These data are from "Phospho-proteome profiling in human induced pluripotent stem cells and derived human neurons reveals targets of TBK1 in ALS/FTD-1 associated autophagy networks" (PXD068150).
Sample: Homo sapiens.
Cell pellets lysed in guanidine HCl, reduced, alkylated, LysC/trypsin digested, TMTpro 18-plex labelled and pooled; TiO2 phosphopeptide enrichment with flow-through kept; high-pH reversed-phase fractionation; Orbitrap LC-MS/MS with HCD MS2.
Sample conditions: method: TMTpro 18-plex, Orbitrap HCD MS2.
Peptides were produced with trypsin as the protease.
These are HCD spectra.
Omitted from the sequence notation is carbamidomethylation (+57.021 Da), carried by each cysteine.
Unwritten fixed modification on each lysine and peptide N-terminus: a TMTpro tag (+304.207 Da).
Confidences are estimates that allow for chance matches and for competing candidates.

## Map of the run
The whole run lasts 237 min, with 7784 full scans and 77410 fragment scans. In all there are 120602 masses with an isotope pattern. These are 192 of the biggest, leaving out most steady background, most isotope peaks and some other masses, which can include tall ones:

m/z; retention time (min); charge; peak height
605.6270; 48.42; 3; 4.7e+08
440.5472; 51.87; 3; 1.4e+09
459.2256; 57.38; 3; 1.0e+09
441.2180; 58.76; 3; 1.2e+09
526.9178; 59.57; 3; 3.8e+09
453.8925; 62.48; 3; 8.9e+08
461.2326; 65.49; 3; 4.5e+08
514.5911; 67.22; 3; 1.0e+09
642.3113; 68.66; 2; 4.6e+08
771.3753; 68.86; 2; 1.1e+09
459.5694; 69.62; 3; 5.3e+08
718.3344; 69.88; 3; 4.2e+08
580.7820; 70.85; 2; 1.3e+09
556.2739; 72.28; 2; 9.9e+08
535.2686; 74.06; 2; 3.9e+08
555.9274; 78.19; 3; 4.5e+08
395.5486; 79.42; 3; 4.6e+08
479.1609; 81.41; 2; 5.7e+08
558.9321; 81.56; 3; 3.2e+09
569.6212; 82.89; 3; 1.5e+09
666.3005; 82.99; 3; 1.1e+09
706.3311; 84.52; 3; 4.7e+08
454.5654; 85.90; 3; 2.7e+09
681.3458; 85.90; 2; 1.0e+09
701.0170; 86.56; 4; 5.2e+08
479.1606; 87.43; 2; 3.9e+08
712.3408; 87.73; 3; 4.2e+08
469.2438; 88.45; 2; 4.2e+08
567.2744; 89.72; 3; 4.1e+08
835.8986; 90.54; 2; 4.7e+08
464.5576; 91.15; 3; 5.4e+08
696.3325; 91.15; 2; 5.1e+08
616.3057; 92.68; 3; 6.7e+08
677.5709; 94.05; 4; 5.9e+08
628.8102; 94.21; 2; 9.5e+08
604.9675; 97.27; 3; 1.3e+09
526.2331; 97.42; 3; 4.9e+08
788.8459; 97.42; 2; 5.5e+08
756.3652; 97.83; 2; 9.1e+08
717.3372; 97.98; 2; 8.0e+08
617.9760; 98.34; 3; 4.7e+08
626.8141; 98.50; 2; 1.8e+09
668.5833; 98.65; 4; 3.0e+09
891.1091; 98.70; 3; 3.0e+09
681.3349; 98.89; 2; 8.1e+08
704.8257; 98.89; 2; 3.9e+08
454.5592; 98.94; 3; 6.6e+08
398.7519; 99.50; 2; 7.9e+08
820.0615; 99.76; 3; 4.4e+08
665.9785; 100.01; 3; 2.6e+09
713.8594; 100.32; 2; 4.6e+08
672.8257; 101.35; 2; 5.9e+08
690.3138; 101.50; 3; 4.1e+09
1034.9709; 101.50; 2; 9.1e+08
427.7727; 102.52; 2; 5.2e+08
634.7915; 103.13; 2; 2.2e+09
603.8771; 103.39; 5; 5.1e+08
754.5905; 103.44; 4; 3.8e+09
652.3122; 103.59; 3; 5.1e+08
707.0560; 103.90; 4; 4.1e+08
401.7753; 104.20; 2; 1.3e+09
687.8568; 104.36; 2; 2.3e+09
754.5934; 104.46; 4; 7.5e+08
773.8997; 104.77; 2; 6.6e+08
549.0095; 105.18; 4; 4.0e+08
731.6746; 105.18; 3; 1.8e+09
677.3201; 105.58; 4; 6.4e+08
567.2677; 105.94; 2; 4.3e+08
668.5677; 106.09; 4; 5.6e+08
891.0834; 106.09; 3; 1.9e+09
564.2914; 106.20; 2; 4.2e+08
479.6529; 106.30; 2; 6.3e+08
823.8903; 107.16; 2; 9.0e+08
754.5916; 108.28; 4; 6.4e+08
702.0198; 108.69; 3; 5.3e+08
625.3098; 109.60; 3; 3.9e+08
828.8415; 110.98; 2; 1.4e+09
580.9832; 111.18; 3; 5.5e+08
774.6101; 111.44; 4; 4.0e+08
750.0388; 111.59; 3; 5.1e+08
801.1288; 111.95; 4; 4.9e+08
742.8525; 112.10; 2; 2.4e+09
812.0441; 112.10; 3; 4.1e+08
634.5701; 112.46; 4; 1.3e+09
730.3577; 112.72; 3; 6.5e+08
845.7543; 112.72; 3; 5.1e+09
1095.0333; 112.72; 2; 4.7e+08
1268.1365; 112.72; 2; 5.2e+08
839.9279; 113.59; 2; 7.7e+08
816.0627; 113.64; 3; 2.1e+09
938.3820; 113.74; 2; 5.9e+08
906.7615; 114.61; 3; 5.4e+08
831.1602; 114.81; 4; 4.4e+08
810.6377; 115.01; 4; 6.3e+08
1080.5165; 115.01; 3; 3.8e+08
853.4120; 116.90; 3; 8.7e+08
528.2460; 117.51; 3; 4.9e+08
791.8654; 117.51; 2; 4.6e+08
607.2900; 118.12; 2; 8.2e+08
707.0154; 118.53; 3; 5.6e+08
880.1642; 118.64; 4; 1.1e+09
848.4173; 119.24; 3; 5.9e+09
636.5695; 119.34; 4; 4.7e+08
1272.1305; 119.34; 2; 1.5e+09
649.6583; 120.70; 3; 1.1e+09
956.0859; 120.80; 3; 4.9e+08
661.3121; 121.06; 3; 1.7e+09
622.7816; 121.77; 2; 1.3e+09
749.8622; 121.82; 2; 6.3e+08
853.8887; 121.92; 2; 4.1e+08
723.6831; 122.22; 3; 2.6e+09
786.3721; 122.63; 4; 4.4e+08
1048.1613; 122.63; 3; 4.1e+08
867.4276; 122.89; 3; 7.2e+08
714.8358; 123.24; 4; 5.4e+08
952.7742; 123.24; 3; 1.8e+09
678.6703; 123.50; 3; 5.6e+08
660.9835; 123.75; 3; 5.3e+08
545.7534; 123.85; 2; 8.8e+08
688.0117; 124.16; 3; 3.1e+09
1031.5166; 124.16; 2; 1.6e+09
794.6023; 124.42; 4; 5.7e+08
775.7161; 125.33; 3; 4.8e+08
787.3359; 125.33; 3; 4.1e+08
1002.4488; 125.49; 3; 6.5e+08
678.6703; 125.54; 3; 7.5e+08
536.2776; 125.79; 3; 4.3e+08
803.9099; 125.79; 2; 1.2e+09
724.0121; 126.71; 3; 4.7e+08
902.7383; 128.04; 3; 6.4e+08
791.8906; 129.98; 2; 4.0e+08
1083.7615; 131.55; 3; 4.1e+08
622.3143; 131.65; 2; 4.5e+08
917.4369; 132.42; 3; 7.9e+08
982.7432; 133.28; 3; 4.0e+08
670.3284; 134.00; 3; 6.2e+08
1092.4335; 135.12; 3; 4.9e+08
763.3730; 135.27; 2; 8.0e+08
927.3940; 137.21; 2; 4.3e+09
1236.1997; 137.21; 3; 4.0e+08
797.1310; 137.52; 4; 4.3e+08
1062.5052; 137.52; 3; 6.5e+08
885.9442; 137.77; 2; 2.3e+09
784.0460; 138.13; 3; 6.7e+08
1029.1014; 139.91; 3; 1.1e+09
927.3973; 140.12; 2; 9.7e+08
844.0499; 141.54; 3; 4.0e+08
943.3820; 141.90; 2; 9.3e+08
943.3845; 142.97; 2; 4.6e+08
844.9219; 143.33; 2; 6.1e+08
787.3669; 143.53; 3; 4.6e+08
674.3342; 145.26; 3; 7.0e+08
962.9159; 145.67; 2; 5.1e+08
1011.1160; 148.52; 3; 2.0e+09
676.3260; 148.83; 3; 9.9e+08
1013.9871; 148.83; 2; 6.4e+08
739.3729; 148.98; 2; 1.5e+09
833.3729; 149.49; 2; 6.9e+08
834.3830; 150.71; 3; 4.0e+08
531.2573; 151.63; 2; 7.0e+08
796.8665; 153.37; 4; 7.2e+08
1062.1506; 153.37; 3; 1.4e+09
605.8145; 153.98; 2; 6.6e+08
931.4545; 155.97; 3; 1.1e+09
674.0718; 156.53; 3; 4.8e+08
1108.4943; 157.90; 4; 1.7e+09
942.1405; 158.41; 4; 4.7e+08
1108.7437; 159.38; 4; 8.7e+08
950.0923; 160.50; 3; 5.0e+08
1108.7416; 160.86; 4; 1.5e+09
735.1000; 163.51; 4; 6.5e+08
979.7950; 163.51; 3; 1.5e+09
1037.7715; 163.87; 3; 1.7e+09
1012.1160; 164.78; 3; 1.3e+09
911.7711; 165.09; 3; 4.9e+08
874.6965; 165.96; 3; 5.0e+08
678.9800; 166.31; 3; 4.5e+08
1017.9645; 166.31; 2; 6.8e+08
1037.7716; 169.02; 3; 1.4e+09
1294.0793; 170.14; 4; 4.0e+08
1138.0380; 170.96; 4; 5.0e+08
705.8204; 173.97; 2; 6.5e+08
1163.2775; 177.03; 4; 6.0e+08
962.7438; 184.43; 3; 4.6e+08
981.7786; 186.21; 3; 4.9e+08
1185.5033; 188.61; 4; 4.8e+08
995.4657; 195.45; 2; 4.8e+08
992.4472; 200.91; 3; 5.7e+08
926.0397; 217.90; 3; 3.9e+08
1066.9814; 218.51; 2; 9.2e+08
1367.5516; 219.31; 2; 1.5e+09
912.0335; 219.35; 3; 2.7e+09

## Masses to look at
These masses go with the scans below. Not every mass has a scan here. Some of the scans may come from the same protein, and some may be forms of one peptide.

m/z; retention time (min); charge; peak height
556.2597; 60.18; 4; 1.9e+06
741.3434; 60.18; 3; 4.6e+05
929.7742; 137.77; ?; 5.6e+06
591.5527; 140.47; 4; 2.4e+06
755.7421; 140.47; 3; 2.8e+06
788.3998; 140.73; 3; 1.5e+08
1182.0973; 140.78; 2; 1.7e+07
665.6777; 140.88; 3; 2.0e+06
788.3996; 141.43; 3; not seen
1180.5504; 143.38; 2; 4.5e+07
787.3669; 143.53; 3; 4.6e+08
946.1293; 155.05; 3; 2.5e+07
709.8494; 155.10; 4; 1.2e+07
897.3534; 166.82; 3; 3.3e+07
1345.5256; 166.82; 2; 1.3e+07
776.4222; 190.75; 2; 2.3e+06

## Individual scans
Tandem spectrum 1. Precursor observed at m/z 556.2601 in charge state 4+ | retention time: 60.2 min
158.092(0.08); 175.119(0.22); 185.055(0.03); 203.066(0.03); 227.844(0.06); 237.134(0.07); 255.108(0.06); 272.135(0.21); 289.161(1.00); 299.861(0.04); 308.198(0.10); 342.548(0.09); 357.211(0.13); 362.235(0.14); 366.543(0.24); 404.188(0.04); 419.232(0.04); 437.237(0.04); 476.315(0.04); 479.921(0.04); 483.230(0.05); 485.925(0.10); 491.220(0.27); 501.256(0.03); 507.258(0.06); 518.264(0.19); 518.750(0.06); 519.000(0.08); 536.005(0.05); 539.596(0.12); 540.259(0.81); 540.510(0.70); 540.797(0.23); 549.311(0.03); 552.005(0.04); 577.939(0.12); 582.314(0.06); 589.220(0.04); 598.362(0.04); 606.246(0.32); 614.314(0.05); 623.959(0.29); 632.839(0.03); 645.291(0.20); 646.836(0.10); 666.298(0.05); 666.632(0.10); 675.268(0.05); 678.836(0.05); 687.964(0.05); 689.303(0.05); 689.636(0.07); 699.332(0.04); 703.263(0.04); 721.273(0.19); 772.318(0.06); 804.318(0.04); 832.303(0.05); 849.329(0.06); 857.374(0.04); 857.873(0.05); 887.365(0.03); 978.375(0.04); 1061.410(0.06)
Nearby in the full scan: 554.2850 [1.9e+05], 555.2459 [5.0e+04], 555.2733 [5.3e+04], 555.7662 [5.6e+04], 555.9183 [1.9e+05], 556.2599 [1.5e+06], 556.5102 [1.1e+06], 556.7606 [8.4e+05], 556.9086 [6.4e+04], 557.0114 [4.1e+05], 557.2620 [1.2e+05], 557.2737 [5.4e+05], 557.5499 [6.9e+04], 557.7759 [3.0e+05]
What it could be:
1. GPRPGRGDM[+15.9949]EQN[+0.9840]DSDNR, probability 0.98
From: Ras GTPase-activating protein-binding protein 2 (G3BP2, Q9UN86)
Explained peaks:
158.092	y1-17
175.119	y1
185.055	int(DS-18)
203.066	int(DS)
272.135	y2-17
289.161	y2
308.198	b3^2
362.235	b1
366.543	b8^3
404.188	y3
483.230	int(PGRGD)
491.220	y4
501.256	b11^3
539.596	b12^3
540.259	prec-64^4
540.510	prec-64^4 13C
540.797	b8-17^2
549.311	b8^2
552.005	prec-17^4
577.939	b13^3
589.220	y5-17
598.362	b3-17
606.246	y5
614.314	b9-17^2
645.291	b15^3
678.836	b10-17^2
703.263	y6-18
721.273	y6
772.318	y14-64^2
804.318	y14^2
832.303	y7-17
849.329	y7
978.375	y8
1061.410	y9-64

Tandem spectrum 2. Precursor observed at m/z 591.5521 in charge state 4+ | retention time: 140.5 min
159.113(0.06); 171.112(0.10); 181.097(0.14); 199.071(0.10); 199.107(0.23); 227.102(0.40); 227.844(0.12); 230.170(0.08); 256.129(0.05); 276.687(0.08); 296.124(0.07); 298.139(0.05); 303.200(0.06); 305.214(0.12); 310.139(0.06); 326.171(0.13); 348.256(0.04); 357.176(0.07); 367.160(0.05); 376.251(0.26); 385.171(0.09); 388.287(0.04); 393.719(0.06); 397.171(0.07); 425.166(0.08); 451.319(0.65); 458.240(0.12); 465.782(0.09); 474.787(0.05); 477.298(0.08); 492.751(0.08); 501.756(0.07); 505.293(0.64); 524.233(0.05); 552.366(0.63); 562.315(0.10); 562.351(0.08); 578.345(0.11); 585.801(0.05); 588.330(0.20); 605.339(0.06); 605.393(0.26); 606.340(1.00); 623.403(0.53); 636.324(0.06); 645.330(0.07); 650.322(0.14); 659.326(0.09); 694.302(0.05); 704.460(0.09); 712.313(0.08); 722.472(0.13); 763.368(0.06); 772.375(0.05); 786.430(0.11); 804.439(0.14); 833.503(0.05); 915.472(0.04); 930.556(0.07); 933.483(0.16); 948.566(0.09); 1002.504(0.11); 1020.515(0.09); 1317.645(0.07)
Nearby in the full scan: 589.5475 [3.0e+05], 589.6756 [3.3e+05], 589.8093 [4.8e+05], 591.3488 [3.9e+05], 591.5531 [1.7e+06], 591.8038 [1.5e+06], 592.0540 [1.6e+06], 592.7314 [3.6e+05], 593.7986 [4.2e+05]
What it could be:
1. AETPTESVS[+79.9663]EPEVATK, probability 0.75
2. AETPTES[+79.9663]VSEPEVATK, probability 0.20
From: DNA ligase 1 (LIG1, P18858)
Explained peaks (top candidate):
171.112	int(VA)
181.097	int(TP-18)
199.107	int(TP)
227.102	int(EP)
276.687	y2^2
303.200	y3-18^2
305.214	whole tag
326.171	int(PEV)
348.256	a1
376.251	b1
451.319	y1
465.782	y6-18^2
474.787	y6^2
477.298	a2
505.293	b2
552.366	y2
578.345	a3
588.330	b3-18
605.393	y3-18
606.340	b3
623.403	y3
704.460	y4-18
722.472	y4
786.430	b5-18
804.439	b5
833.503	y5-18
915.472	b6-18
930.556	y6-18
933.483	b6
948.566	y6
1002.504	b7-18
1020.515	b7
1317.645	b10-98

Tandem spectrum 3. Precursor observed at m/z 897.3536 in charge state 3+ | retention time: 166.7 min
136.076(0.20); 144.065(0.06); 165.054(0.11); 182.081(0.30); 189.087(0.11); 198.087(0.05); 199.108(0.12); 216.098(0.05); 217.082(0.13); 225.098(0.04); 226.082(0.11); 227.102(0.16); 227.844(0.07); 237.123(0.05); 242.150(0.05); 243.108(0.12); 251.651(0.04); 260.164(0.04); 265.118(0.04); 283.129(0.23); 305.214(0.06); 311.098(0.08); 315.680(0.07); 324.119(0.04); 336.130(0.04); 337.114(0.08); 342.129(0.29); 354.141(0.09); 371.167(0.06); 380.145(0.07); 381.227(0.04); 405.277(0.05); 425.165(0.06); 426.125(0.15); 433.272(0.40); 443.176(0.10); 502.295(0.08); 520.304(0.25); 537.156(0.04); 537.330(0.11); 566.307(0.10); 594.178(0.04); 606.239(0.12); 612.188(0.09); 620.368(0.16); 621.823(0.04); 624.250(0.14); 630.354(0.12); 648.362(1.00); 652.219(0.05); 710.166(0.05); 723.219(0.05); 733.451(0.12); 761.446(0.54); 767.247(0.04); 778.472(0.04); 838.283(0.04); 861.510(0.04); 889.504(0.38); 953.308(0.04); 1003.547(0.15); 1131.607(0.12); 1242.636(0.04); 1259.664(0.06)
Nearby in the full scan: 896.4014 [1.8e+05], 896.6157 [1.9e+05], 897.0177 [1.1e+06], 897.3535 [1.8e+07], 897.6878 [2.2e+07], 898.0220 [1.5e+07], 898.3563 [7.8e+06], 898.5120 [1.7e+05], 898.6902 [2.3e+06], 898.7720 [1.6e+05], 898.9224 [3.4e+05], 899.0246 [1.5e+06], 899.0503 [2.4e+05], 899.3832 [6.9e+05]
What it could be:
1. QSQIQNQQGEDS[+79.9663]GS[+79.9663]DPEDTY, probability 0.99
From: DNA ligase 1 (LIG1, P18858)
Explained peaks:
136.076	immonium Y
182.081	y1
189.087	int(DT-28)
198.087	int(SQ-18)
199.108	int(PE-28)
216.098	int(SQ)
217.082	int(DT)
227.102	int(PE)
242.150	int(QI)
243.108	int(QN)
265.118	y2-18
283.129	y2
305.214	whole tag
324.119	int(DPE-18)
342.129	int(DPE)
371.167	int(QNQ)
380.145	y3-18
405.277	a1
433.272	b1
443.176	int(PEDT)
502.295	b2-18
520.304	b2
606.239	y5-18
620.368	a3
624.250	y5
630.354	b3-18
648.362	b3
733.451	a4
761.446	b4
861.510	a5
889.504	b5
1003.547	b6
1131.607	b7
1242.636	b8-17
1259.664	b8

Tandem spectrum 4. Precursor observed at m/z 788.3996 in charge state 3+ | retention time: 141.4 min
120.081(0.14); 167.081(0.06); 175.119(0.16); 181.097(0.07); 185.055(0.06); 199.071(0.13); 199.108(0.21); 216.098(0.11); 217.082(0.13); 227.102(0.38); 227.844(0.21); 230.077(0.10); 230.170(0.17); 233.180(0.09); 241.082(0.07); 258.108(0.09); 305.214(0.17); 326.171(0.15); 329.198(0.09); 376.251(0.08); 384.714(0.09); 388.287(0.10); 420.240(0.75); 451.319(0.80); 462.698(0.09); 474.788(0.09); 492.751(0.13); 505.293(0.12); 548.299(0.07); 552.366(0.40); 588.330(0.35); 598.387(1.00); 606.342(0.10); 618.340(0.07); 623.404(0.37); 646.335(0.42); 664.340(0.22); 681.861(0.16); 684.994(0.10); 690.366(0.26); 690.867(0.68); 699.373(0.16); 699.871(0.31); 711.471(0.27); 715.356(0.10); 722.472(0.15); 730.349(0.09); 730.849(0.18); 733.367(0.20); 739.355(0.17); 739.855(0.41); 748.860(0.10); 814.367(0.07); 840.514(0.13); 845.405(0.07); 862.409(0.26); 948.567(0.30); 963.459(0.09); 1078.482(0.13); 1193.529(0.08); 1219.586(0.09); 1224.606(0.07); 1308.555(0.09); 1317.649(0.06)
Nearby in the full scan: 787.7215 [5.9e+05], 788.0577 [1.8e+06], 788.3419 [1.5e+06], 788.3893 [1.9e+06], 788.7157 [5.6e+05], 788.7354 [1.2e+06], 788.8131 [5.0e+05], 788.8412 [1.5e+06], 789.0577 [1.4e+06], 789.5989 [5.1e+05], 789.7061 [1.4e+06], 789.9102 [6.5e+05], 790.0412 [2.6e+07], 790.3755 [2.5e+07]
What it could be:
1. AETPT[+79.9663]ESVSEPEVATK, probability 0.40
2. AETPTES[+79.9663]VSEPEVATK, probability 0.35
3. AET[+79.9663]PTESVSEPEVATK, probability 0.20
From: DNA ligase 1 (LIG1, P18858)
Explained peaks (top candidate):
305.214	whole tag
326.171	int(PEV)
376.251	b1
451.319	y1
474.788	y6^2
505.293	b2
552.366	y2
588.330	b3-18
606.342	b3
623.404	y3
722.472	y4
948.567	y6
1317.649	b10-98

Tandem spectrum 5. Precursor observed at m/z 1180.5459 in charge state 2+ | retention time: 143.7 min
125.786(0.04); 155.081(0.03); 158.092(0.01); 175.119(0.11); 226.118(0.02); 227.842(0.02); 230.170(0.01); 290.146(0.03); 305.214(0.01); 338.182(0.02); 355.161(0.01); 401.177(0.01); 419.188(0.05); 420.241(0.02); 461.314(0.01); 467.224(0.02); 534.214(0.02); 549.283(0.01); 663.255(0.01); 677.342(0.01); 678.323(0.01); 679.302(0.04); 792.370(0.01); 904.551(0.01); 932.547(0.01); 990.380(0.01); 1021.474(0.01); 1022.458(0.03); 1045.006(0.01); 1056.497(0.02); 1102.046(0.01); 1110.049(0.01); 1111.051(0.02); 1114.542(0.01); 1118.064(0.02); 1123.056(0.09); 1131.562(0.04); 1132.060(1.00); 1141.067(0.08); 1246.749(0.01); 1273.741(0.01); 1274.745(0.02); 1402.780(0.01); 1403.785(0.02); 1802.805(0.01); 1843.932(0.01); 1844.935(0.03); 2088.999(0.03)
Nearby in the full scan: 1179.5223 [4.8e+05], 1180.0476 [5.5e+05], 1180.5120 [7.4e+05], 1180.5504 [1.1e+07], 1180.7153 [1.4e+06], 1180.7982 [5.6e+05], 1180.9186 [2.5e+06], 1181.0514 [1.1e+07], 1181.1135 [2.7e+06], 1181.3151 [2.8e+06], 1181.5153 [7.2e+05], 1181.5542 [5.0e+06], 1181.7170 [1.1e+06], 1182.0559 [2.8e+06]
What it could be:
1. RTIQEVLEEQS[+79.9663]EDEDR, probability 0.99
From: DNA ligase 1 (LIG1, P18858)
Explained peaks:
158.092	y1-17
175.119	y1
290.146	y2
305.214	whole tag
401.177	y3-18
419.188	y3
461.314	b1
534.214	y4
663.255	y5
904.551	a5
932.547	b5
1131.562	prec-98^2
1273.741	b8
1274.745	b8 13C
1402.780	b9
1403.785	b9 13C
1843.932	b13-98

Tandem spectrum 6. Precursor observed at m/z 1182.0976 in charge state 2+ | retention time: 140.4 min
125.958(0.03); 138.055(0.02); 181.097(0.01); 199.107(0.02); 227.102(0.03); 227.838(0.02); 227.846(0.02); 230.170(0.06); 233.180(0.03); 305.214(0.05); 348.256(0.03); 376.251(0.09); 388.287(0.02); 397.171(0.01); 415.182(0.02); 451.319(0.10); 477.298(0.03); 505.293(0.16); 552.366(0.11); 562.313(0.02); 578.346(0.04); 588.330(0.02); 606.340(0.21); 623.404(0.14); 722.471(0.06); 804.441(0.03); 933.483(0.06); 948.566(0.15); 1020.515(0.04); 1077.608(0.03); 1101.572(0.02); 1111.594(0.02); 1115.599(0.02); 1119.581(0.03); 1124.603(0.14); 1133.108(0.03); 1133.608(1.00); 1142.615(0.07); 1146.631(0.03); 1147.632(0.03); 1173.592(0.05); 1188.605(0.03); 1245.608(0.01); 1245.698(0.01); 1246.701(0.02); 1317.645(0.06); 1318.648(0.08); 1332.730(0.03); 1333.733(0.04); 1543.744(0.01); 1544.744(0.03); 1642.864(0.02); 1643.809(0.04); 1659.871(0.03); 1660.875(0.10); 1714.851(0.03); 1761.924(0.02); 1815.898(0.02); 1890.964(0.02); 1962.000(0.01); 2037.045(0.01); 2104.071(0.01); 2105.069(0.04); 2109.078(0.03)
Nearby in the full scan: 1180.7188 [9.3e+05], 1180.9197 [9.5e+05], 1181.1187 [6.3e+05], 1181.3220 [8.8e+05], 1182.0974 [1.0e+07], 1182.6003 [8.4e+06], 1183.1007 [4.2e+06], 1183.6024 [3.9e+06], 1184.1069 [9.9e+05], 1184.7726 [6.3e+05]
What it could be:
1. AETPTESVS[+79.9663]EPEVATK, probability 0.99
From: DNA ligase 1 (LIG1, P18858)
Explained peaks:
181.097	int(TP-18)
199.107	int(TP)
227.102	int(EP)
305.214	whole tag
348.256	a1
376.251	b1
415.182	int(PTES)
451.319	y1
477.298	a2
505.293	b2
552.366	y2
578.346	a3
588.330	b3-18
606.340	b3
623.404	y3
722.471	y4
804.441	b5
933.483	b6
948.566	y6
1020.515	b7
1077.608	y7
1101.572	b8-18
1119.581	b8
1133.108	prec-98^2
1146.631	y8-98
1147.632	y8-98 13C
1188.605	b9-98
1245.698	y9-98
1317.645	b10-98
1318.648	b10-98 13C
1332.730	y10-98
1333.733	y10-98 13C
1543.744	b12-98
1659.871	y13-98

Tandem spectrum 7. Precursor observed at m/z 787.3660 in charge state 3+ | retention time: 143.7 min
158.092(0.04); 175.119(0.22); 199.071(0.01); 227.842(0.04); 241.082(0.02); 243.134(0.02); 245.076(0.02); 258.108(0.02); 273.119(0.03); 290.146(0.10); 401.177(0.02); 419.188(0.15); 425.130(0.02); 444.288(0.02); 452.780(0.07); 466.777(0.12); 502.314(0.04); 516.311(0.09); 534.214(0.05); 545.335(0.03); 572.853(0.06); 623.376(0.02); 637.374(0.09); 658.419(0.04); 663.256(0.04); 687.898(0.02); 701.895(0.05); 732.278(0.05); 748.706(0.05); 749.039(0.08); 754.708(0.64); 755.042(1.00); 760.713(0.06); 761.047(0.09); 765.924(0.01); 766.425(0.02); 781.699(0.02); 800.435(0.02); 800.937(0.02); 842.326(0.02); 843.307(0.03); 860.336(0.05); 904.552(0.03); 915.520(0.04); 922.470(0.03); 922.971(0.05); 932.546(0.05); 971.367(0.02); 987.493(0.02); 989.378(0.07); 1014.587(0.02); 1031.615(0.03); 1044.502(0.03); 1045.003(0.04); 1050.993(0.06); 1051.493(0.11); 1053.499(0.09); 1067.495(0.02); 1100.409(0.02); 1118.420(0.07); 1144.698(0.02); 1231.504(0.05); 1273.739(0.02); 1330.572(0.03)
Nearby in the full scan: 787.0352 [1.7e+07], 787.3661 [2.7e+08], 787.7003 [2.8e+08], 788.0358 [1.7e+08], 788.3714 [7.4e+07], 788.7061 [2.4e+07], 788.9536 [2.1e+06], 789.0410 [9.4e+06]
Same neutral mass as scan 5, at another charge and at about the same time. Recurring here: that scan's b5, b8, y1, y2, y3, y4 and y5.
What it could be:
1. RTIQEVLEEQS[+79.9663]EDEDR, probability 0.99
From: DNA ligase 1 (LIG1, P18858)
Explained peaks:
158.092	y1-17
175.119	y1
243.134	int(LE)
245.076	int(ED)
258.108	int(QE)
273.119	y2-17
290.146	y2
401.177	y3-18
419.188	y3
466.777	b5^2
516.311	b6^2
534.214	y4
545.335	b2-17
572.853	b7^2
637.374	b8^2
658.419	b3-17
663.256	y5
701.895	b9^2
732.278	y6-98
754.708	prec-98^3
755.042	prec-98^3 13C
765.924	b10^2
766.425	b10^2 13C
781.699	prec-17^3
800.435	b11-98^2
800.937	b11-98^2 13C
860.336	y7-98
904.552	a5
915.520	b5-17
922.470	b13-98^2
922.971	b13-98^2 13C
932.546	b5
989.378	y8-98
1014.587	b6-17
1031.615	b6
1044.502	b15-98^2
1045.003	b15-98^2 13C
1118.420	y9-98
1144.698	b7
1231.504	y10-98
1273.739	b8
1330.572	y11-98

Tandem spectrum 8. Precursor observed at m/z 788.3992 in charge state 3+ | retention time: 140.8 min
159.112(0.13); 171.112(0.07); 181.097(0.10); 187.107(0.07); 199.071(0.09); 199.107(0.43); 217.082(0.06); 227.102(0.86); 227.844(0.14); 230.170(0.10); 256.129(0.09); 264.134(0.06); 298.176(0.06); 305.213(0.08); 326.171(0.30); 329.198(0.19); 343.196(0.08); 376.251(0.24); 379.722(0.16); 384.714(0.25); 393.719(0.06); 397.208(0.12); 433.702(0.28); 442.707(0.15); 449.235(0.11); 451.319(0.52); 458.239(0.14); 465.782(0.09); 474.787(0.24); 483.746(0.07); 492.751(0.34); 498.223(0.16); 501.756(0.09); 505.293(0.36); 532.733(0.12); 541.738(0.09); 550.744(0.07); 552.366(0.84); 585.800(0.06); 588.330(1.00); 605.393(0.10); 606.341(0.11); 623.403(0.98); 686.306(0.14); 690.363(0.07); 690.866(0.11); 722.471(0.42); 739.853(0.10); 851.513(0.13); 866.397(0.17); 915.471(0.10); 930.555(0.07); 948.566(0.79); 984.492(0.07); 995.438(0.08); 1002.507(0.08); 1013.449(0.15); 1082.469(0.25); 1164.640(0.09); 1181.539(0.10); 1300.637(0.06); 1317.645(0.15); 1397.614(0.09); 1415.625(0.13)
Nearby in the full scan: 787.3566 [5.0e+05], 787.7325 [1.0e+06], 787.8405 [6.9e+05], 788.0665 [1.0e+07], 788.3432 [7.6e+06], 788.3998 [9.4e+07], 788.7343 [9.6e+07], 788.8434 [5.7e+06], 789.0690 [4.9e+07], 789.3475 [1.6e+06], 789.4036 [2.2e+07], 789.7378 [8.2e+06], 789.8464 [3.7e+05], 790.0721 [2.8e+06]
The same neutral mass as scan 6, in a different charge state and at about the same time. A modification may sit on another residue here, which would move the fragments between the two sites. Shared peaks include scan 6's b1, b2, y1, y2, y3, y4 and y6.
What it could be:
1. AET[+79.9663]PTESVSEPEVATK, probability 0.99
From: DNA ligase 1 (LIG1, P18858)
Explained peaks:
159.112	int(SV-28)
171.112	int(VA)
181.097	int(PT-18)
187.107	int(SV)
199.071	int(ES-18)
199.107	int(PT)
217.082	int(ES)
227.102	int(EP)
305.213	whole tag
326.171	int(PEV)
376.251	b1
397.208	int(PEVA)
451.319	y1
465.782	y6-18^2
474.787	y6^2
505.293	b2
552.366	y2
588.330	b3-98
605.393	y3-18
623.403	y3
686.306	b3
722.471	y4
851.513	y5
866.397	b5-18
915.471	b6-98
930.555	y6-18
948.566	y6
995.438	b6-18
1002.507	b7-98
1013.449	b6
1082.469	b7-18
1164.640	y8
1181.539	b8-18
1317.645	b10-98
1397.614	b10-18
1415.625	b10

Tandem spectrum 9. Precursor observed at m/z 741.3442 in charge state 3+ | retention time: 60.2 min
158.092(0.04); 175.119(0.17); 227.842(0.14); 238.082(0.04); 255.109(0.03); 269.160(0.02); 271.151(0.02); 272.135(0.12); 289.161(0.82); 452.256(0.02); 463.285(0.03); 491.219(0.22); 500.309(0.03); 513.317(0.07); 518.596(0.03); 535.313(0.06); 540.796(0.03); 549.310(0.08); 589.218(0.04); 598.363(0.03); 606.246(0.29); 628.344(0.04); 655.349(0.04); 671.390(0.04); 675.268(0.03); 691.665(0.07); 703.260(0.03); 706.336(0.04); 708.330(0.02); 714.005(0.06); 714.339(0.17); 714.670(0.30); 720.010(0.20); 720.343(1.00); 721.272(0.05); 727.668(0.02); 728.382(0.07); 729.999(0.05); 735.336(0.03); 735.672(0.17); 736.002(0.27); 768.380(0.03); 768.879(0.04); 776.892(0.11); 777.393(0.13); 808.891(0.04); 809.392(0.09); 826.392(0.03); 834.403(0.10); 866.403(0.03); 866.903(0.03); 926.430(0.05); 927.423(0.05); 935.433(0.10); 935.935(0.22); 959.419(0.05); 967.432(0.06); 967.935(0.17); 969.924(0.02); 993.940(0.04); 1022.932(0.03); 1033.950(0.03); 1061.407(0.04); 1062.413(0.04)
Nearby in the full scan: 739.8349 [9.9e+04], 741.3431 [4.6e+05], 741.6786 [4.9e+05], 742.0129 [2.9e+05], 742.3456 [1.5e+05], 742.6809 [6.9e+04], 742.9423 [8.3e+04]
Same neutral mass as scan 1, in a different charge state and at about the same time. Shared peaks include that scan's b8^2, y1, y2, y4, y5 and y6.
What it could be:
1. GPRPGRGDM[+15.9949]EQN[+0.9840]DSDNR, probability 0.90
From: Ras GTPase-activating protein-binding protein 2 (G3BP2, Q9UN86)
Explained peaks:
158.092	y1-17
175.119	y1
271.151	y2-18
272.135	y2-17
289.161	y2
463.285	b6^2
491.219	y4
540.796	b8-17^2
549.310	b8^2
589.218	y5-17
598.363	b3-17
606.246	y5
703.260	y6-18
720.010	prec-64^3
721.272	y6
735.336	prec-18^3
735.672	prec-17^3
736.002	prec-17^3 13C
808.891	b12^2
866.403	b13^2
866.903	b13^2 13C
967.432	b15^2
1061.407	y9-64
1062.413	y9-64 13C

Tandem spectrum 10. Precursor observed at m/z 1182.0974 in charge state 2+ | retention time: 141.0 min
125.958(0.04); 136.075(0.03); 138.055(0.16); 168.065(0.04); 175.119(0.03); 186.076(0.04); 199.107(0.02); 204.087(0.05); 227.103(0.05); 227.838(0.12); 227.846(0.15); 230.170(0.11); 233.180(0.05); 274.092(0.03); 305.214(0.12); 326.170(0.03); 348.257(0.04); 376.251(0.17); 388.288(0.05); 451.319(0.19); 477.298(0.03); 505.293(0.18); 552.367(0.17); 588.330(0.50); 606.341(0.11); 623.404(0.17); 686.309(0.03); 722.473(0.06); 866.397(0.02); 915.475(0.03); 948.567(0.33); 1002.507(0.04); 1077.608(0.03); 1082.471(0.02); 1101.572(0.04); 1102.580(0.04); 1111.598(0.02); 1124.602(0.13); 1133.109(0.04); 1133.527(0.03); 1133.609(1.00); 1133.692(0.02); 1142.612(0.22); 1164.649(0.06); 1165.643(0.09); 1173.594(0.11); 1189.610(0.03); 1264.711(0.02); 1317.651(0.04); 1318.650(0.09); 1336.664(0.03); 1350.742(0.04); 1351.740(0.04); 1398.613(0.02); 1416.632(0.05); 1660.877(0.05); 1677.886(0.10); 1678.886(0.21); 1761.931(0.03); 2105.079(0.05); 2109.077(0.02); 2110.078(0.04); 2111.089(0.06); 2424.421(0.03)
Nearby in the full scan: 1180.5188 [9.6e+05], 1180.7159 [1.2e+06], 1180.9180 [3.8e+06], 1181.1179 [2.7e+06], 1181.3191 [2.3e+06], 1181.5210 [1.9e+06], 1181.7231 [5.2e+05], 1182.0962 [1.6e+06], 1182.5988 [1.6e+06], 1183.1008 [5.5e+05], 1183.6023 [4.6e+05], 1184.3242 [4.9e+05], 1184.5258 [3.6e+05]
The same precursor as scan 6. A modification may sit on another residue here, which would move the fragments between the two sites. Recurring here: that scan's b1, b2, y1, y2, y3, y4, y6 and y7.
What it could be:
1. AET[+79.9663]PTESVSEPEVATK, probability 0.99
From: DNA ligase 1 (LIG1, P18858)
Explained peaks:
199.107	int(PT)
227.103	int(EP)
305.214	whole tag
326.170	int(PEV)
348.257	a1
376.251	b1
451.319	y1
477.298	a2
505.293	b2
552.367	y2
588.330	b3-98
623.404	y3
686.309	b3
722.473	y4
866.397	b5-18
915.475	b6-98
948.567	y6
1002.507	b7-98
1077.608	y7
1082.471	b7-18
1101.572	b8-98
1102.580	b8-98 13C
1133.109	prec-98^2
1164.649	y8
1317.651	b10-98
1350.742	y10
1351.740	y10 13C
1677.886	y13

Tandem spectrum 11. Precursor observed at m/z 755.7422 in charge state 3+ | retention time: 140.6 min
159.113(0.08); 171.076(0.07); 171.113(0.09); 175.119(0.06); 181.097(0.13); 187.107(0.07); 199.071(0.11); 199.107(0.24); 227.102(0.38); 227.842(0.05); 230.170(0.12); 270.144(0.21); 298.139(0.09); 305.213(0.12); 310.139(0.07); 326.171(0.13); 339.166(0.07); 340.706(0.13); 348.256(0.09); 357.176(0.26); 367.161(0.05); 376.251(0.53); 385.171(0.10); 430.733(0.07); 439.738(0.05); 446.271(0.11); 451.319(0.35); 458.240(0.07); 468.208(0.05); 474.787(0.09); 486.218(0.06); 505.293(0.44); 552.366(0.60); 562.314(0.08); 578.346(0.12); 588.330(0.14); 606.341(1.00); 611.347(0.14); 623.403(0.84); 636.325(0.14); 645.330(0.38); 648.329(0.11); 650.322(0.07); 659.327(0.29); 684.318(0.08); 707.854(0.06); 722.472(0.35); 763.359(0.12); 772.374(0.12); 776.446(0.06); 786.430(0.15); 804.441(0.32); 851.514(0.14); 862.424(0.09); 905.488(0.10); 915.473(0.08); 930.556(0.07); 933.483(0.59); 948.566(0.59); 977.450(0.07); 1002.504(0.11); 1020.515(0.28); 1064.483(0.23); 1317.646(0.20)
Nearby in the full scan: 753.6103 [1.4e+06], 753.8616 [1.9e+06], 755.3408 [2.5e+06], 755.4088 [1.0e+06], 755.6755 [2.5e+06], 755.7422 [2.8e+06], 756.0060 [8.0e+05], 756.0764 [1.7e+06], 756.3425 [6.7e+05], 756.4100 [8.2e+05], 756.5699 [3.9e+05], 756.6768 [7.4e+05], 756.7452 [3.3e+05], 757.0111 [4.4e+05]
Against scan 8, the neutral mass is about 97.97 Da lighter. Shared peaks include that scan's b2, y1, y2, y3, y4, y5, y6 and y6^2. Moved by the same mass: scan 8's b10 to 1317.646.
What it could be:
1. AETPTESVS[-18.0106]EPEVATK, probability 0.85
From: DNA ligase 1 (LIG1, P18858)
Explained peaks:
159.113	int(SV-28)
171.076	int(S[-18.0106]E-28)
171.113	int(VA)
181.097	int(TP-18)
187.107	int(SV)
199.071	int(S[-18.0106]E)
199.107	int(TP)
227.102	int(EP)
298.139	int(VS[-18.0106]E)
305.213	whole tag
326.171	int(PEV)
348.256	a1
376.251	b1
385.171	int(ESVS[-18.0106])
451.319	y1
474.787	y6^2
505.293	b2
552.366	y2
578.346	a3
588.330	b3-18
606.341	b3
623.403	y3
722.472	y4
776.446	a5
786.430	b5-18
804.441	b5
851.514	y5
905.488	a6
915.473	b6-18
930.556	y6-18
933.483	b6
948.566	y6
1002.504	b7-18
1020.515	b7
1317.646	b10

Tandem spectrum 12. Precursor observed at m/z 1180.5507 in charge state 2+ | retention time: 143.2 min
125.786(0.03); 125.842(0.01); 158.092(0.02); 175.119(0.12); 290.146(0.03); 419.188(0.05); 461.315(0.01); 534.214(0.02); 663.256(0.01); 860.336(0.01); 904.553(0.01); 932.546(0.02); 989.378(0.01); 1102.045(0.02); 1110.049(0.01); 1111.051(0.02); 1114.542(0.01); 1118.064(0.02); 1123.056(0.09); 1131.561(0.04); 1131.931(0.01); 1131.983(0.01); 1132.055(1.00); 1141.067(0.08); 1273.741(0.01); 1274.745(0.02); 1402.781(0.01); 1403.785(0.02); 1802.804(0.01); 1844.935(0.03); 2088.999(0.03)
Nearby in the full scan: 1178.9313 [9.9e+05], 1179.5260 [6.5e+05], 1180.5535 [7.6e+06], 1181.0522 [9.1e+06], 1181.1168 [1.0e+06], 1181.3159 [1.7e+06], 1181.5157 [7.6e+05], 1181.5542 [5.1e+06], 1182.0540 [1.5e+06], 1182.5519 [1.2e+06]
Same precursor as scan 5. Recurring here: that scan's b5, b8, b9, y1, y2, y3, y4 and y5.
What it could be:
1. RTIQEVLEEQS[+79.9663]EDEDR, probability 0.99
From: DNA ligase 1 (LIG1, P18858)
Explained peaks:
158.092	y1-17
175.119	y1
290.146	y2
419.188	y3
461.315	b1
534.214	y4
663.256	y5
860.336	y7-98
904.553	a5
932.546	b5
989.378	y8-98
1131.561	prec-98^2
1273.741	b8
1274.745	b8 13C
1402.781	b9
1403.785	b9 13C

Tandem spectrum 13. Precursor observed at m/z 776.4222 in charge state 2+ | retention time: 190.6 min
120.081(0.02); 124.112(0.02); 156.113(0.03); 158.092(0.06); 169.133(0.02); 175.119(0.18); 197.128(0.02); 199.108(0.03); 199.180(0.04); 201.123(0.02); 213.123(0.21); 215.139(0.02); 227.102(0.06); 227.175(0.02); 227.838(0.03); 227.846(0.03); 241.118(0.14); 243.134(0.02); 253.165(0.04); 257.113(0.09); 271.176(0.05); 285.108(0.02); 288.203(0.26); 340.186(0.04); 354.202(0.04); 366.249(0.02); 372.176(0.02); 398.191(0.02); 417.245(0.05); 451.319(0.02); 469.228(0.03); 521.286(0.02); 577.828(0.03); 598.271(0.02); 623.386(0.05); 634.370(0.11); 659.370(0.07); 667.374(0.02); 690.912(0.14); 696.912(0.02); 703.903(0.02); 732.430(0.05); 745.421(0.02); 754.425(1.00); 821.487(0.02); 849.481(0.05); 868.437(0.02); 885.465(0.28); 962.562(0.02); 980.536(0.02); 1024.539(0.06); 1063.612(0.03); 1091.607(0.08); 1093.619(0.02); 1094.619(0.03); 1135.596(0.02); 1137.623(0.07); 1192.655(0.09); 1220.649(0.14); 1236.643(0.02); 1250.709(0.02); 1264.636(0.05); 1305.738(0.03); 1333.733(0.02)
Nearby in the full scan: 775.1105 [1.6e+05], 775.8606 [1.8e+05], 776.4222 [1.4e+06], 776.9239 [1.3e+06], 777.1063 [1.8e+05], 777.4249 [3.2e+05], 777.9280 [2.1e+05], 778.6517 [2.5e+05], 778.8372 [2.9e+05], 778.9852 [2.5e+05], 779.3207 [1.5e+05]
What it could be:
1. ISMQELEELR, probability 0.90
From: Gamma-tubulin complex component 2 (TUBGCP2, Q9BSJ2)
Explained peaks:
158.092	y1-17
175.119	y1
271.176	y2-17
288.203	y2
417.245	y3
659.370	y5
1135.596	b7
1236.643	a8
1264.636	b8

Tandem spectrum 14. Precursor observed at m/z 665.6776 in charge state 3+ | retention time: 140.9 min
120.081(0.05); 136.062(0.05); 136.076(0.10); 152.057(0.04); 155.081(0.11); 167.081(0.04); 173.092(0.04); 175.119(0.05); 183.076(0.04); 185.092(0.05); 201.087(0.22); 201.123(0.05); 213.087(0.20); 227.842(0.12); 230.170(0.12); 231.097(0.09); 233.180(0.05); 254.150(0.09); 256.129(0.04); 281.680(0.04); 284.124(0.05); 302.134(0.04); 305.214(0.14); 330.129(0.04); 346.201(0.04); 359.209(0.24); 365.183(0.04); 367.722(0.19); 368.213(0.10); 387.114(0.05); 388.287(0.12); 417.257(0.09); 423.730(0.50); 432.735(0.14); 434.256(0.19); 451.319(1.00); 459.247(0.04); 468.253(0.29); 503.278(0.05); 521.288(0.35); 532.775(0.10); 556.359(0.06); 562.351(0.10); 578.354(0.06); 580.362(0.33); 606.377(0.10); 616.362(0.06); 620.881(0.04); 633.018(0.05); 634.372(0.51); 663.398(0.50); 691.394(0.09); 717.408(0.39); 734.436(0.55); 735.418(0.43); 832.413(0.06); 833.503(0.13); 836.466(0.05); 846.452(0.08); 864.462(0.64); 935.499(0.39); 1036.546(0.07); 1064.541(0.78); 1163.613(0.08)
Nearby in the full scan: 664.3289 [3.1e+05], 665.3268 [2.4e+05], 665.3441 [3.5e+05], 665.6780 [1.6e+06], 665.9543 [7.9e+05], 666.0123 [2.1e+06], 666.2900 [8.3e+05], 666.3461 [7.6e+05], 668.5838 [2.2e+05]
What it could be:
1. ESLTEAEVAT[+79.9663]EK, probability 0.99
From: DNA ligase 1 (LIG1, P18858)
Explained peaks:
173.092	int(EA-28)
183.076	int(EA-18)
201.087	int(EA)
201.123	int(SL)
213.087	int(TE-18)
231.097	int(TE)
281.680	y2-18^2
284.124	int(TEA-18)
302.134	int(TEA)
305.214	whole tag
330.129	int(EAE)
367.722	y4-98^2
417.257	y5-98^2
434.256	b1
451.319	y1
503.278	b2-18
521.288	b2
562.351	y2-18
580.362	y2
606.377	a3
616.362	b3-18
633.018	prec-98^3
634.372	b3
663.398	y3-98
717.408	b4-18
734.436	y4-98
735.418	b4
832.413	y4
833.503	y5-98
836.466	a5
846.452	b5-18
864.462	b5
935.499	b6
1036.546	a7
1064.541	b7
1163.613	b8

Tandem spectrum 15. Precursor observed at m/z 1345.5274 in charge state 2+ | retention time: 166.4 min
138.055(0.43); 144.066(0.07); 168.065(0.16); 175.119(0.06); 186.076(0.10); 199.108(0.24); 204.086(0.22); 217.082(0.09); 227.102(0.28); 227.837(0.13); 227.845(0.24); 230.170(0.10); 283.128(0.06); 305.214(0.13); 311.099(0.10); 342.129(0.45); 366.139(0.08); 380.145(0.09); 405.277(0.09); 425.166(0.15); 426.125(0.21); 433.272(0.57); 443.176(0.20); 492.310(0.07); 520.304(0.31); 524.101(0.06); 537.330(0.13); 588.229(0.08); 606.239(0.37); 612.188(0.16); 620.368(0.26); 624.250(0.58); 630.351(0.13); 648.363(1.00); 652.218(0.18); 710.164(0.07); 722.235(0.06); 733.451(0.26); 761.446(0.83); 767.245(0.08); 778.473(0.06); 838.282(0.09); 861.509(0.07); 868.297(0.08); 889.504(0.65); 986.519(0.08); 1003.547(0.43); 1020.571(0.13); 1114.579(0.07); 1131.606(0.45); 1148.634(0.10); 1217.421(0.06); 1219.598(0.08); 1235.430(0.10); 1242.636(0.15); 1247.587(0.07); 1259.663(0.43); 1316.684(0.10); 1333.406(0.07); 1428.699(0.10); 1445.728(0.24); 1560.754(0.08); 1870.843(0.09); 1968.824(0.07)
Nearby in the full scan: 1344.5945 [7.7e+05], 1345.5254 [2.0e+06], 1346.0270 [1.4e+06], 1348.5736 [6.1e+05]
Same neutral mass as scan 3, at another charge and at about the same time. Shared peaks include scan 3's b3, b4, b5, b6, b7, b8, y2 and y5.
What it could be:
1. QSQIQNQQGEDS[+79.9663]GS[+79.9663]DPEDTY, probability 0.99
From: DNA ligase 1 (LIG1, P18858)
Explained peaks:
199.108	int(PE-28)
217.082	int(DT)
227.102	int(PE)
283.128	y2
305.214	whole tag
342.129	int(DPE)
380.145	y3-18
405.277	a1
433.272	b1
443.176	int(PEDT)
492.310	a2
520.304	b2
606.239	y5-18
620.368	a3
624.250	y5
630.351	b3-18
648.363	b3
733.451	a4
761.446	b4
861.509	a5
889.504	b5
986.519	b6-17
1003.547	b6
1114.579	b7-17
1131.606	b7
1242.636	b8-17
1259.663	b8
1316.684	b9
1333.406	y12-98
1428.699	b10-17
1445.728	b10
1560.754	b11
1968.824	b15-98

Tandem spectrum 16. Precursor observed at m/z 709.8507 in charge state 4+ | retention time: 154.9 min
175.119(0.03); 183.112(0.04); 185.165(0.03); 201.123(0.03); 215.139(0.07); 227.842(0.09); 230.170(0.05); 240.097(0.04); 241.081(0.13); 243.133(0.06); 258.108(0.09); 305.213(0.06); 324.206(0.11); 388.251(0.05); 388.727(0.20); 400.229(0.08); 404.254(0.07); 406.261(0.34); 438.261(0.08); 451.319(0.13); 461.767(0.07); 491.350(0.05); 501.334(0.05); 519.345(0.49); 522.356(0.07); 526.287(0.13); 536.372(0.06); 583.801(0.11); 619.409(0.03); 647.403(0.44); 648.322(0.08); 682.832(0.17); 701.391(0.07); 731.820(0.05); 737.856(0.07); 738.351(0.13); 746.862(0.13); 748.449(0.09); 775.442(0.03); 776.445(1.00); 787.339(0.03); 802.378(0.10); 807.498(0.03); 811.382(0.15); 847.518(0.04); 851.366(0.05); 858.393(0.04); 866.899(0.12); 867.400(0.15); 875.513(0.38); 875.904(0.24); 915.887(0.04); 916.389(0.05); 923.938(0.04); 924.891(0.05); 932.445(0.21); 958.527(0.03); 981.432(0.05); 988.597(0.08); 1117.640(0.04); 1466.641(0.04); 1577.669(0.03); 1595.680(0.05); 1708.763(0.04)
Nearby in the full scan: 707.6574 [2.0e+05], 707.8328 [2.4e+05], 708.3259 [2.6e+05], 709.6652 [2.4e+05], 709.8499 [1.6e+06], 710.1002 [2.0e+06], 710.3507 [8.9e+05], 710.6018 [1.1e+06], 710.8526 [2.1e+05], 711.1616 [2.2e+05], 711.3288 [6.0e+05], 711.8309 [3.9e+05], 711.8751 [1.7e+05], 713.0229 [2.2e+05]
What it could be:
1. TIQEVLEEQS[+79.9663]EDEDREAK, probability 0.99
From: DNA ligase 1 (LIG1, P18858)
Explained peaks:
215.139	int(LE-28)
240.097	int(QE-18)
243.133	int(LE)
258.108	int(QE)
305.213	whole tag
404.254	y4^2
406.261	b1
451.319	y1
461.767	y5^2
491.350	a2
501.334	b2-18
519.345	b2
522.356	y2
526.287	y6^2
583.801	y7^2
619.409	a3
647.403	b3
648.322	y8^2
682.832	y9-98^2
731.820	y9^2
746.862	y10-98^2
748.449	a4
776.445	b4
787.339	y10-17^2
807.498	y4
811.382	y11-98^2
847.518	a5
851.366	y11-18^2
875.513	b5
875.904	y12-98^2
915.887	y12-18^2
916.389	y12-18^2 13C
924.891	y12^2
932.445	y13-98^2
981.432	y13^2
988.597	b6
1117.640	b7

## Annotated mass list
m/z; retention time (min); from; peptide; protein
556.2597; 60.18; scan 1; GPRPGRGDM[+15.9949]EQN[+0.9840]DSDNR; G3BP2
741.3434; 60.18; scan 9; GPRPGRGDM[+15.9949]EQN[+0.9840]DSDNR; G3BP2
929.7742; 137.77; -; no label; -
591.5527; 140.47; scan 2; AETPTESVS[+79.9663]EPEVATK (site uncertain); LIG1
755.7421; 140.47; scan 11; AETPTESVS[-18.0106]EPEVATK; LIG1
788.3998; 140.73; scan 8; AET[+79.9663]PTESVSEPEVATK; LIG1
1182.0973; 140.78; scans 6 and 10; AETPTESVS[+79.9663]EPEVATK; LIG1
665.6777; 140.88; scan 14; ESLTEAEVAT[+79.9663]EK; LIG1
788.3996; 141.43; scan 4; AETPT[+79.9663]ESVSEPEVATK (site uncertain); LIG1
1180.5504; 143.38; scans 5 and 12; RTIQEVLEEQS[+79.9663]EDEDR; LIG1
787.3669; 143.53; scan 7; RTIQEVLEEQS[+79.9663]EDEDR; LIG1
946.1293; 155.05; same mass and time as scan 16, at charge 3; TIQEVLEEQS[+79.9663]EDEDREAK; LIG1
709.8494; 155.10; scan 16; TIQEVLEEQS[+79.9663]EDEDREAK; LIG1
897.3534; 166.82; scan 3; QSQIQNQQGEDS[+79.9663]GS[+79.9663]DPEDTY; LIG1
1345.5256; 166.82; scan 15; QSQIQNQQGEDS[+79.9663]GS[+79.9663]DPEDTY; LIG1
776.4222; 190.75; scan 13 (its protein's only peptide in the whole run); ISMQELEELR; TUBGCP2 (rests on one peptide)

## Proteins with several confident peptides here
- Scans 2, 3, 4, 5, 6, 7, 8, 10, 11, 12, 14, 15 and 16: 5 peptides of DNA ligase 1 (LIG1, P18858). These scans cover residues 131-149, 162-173, 193-208 and 900-919 of its 919 residues.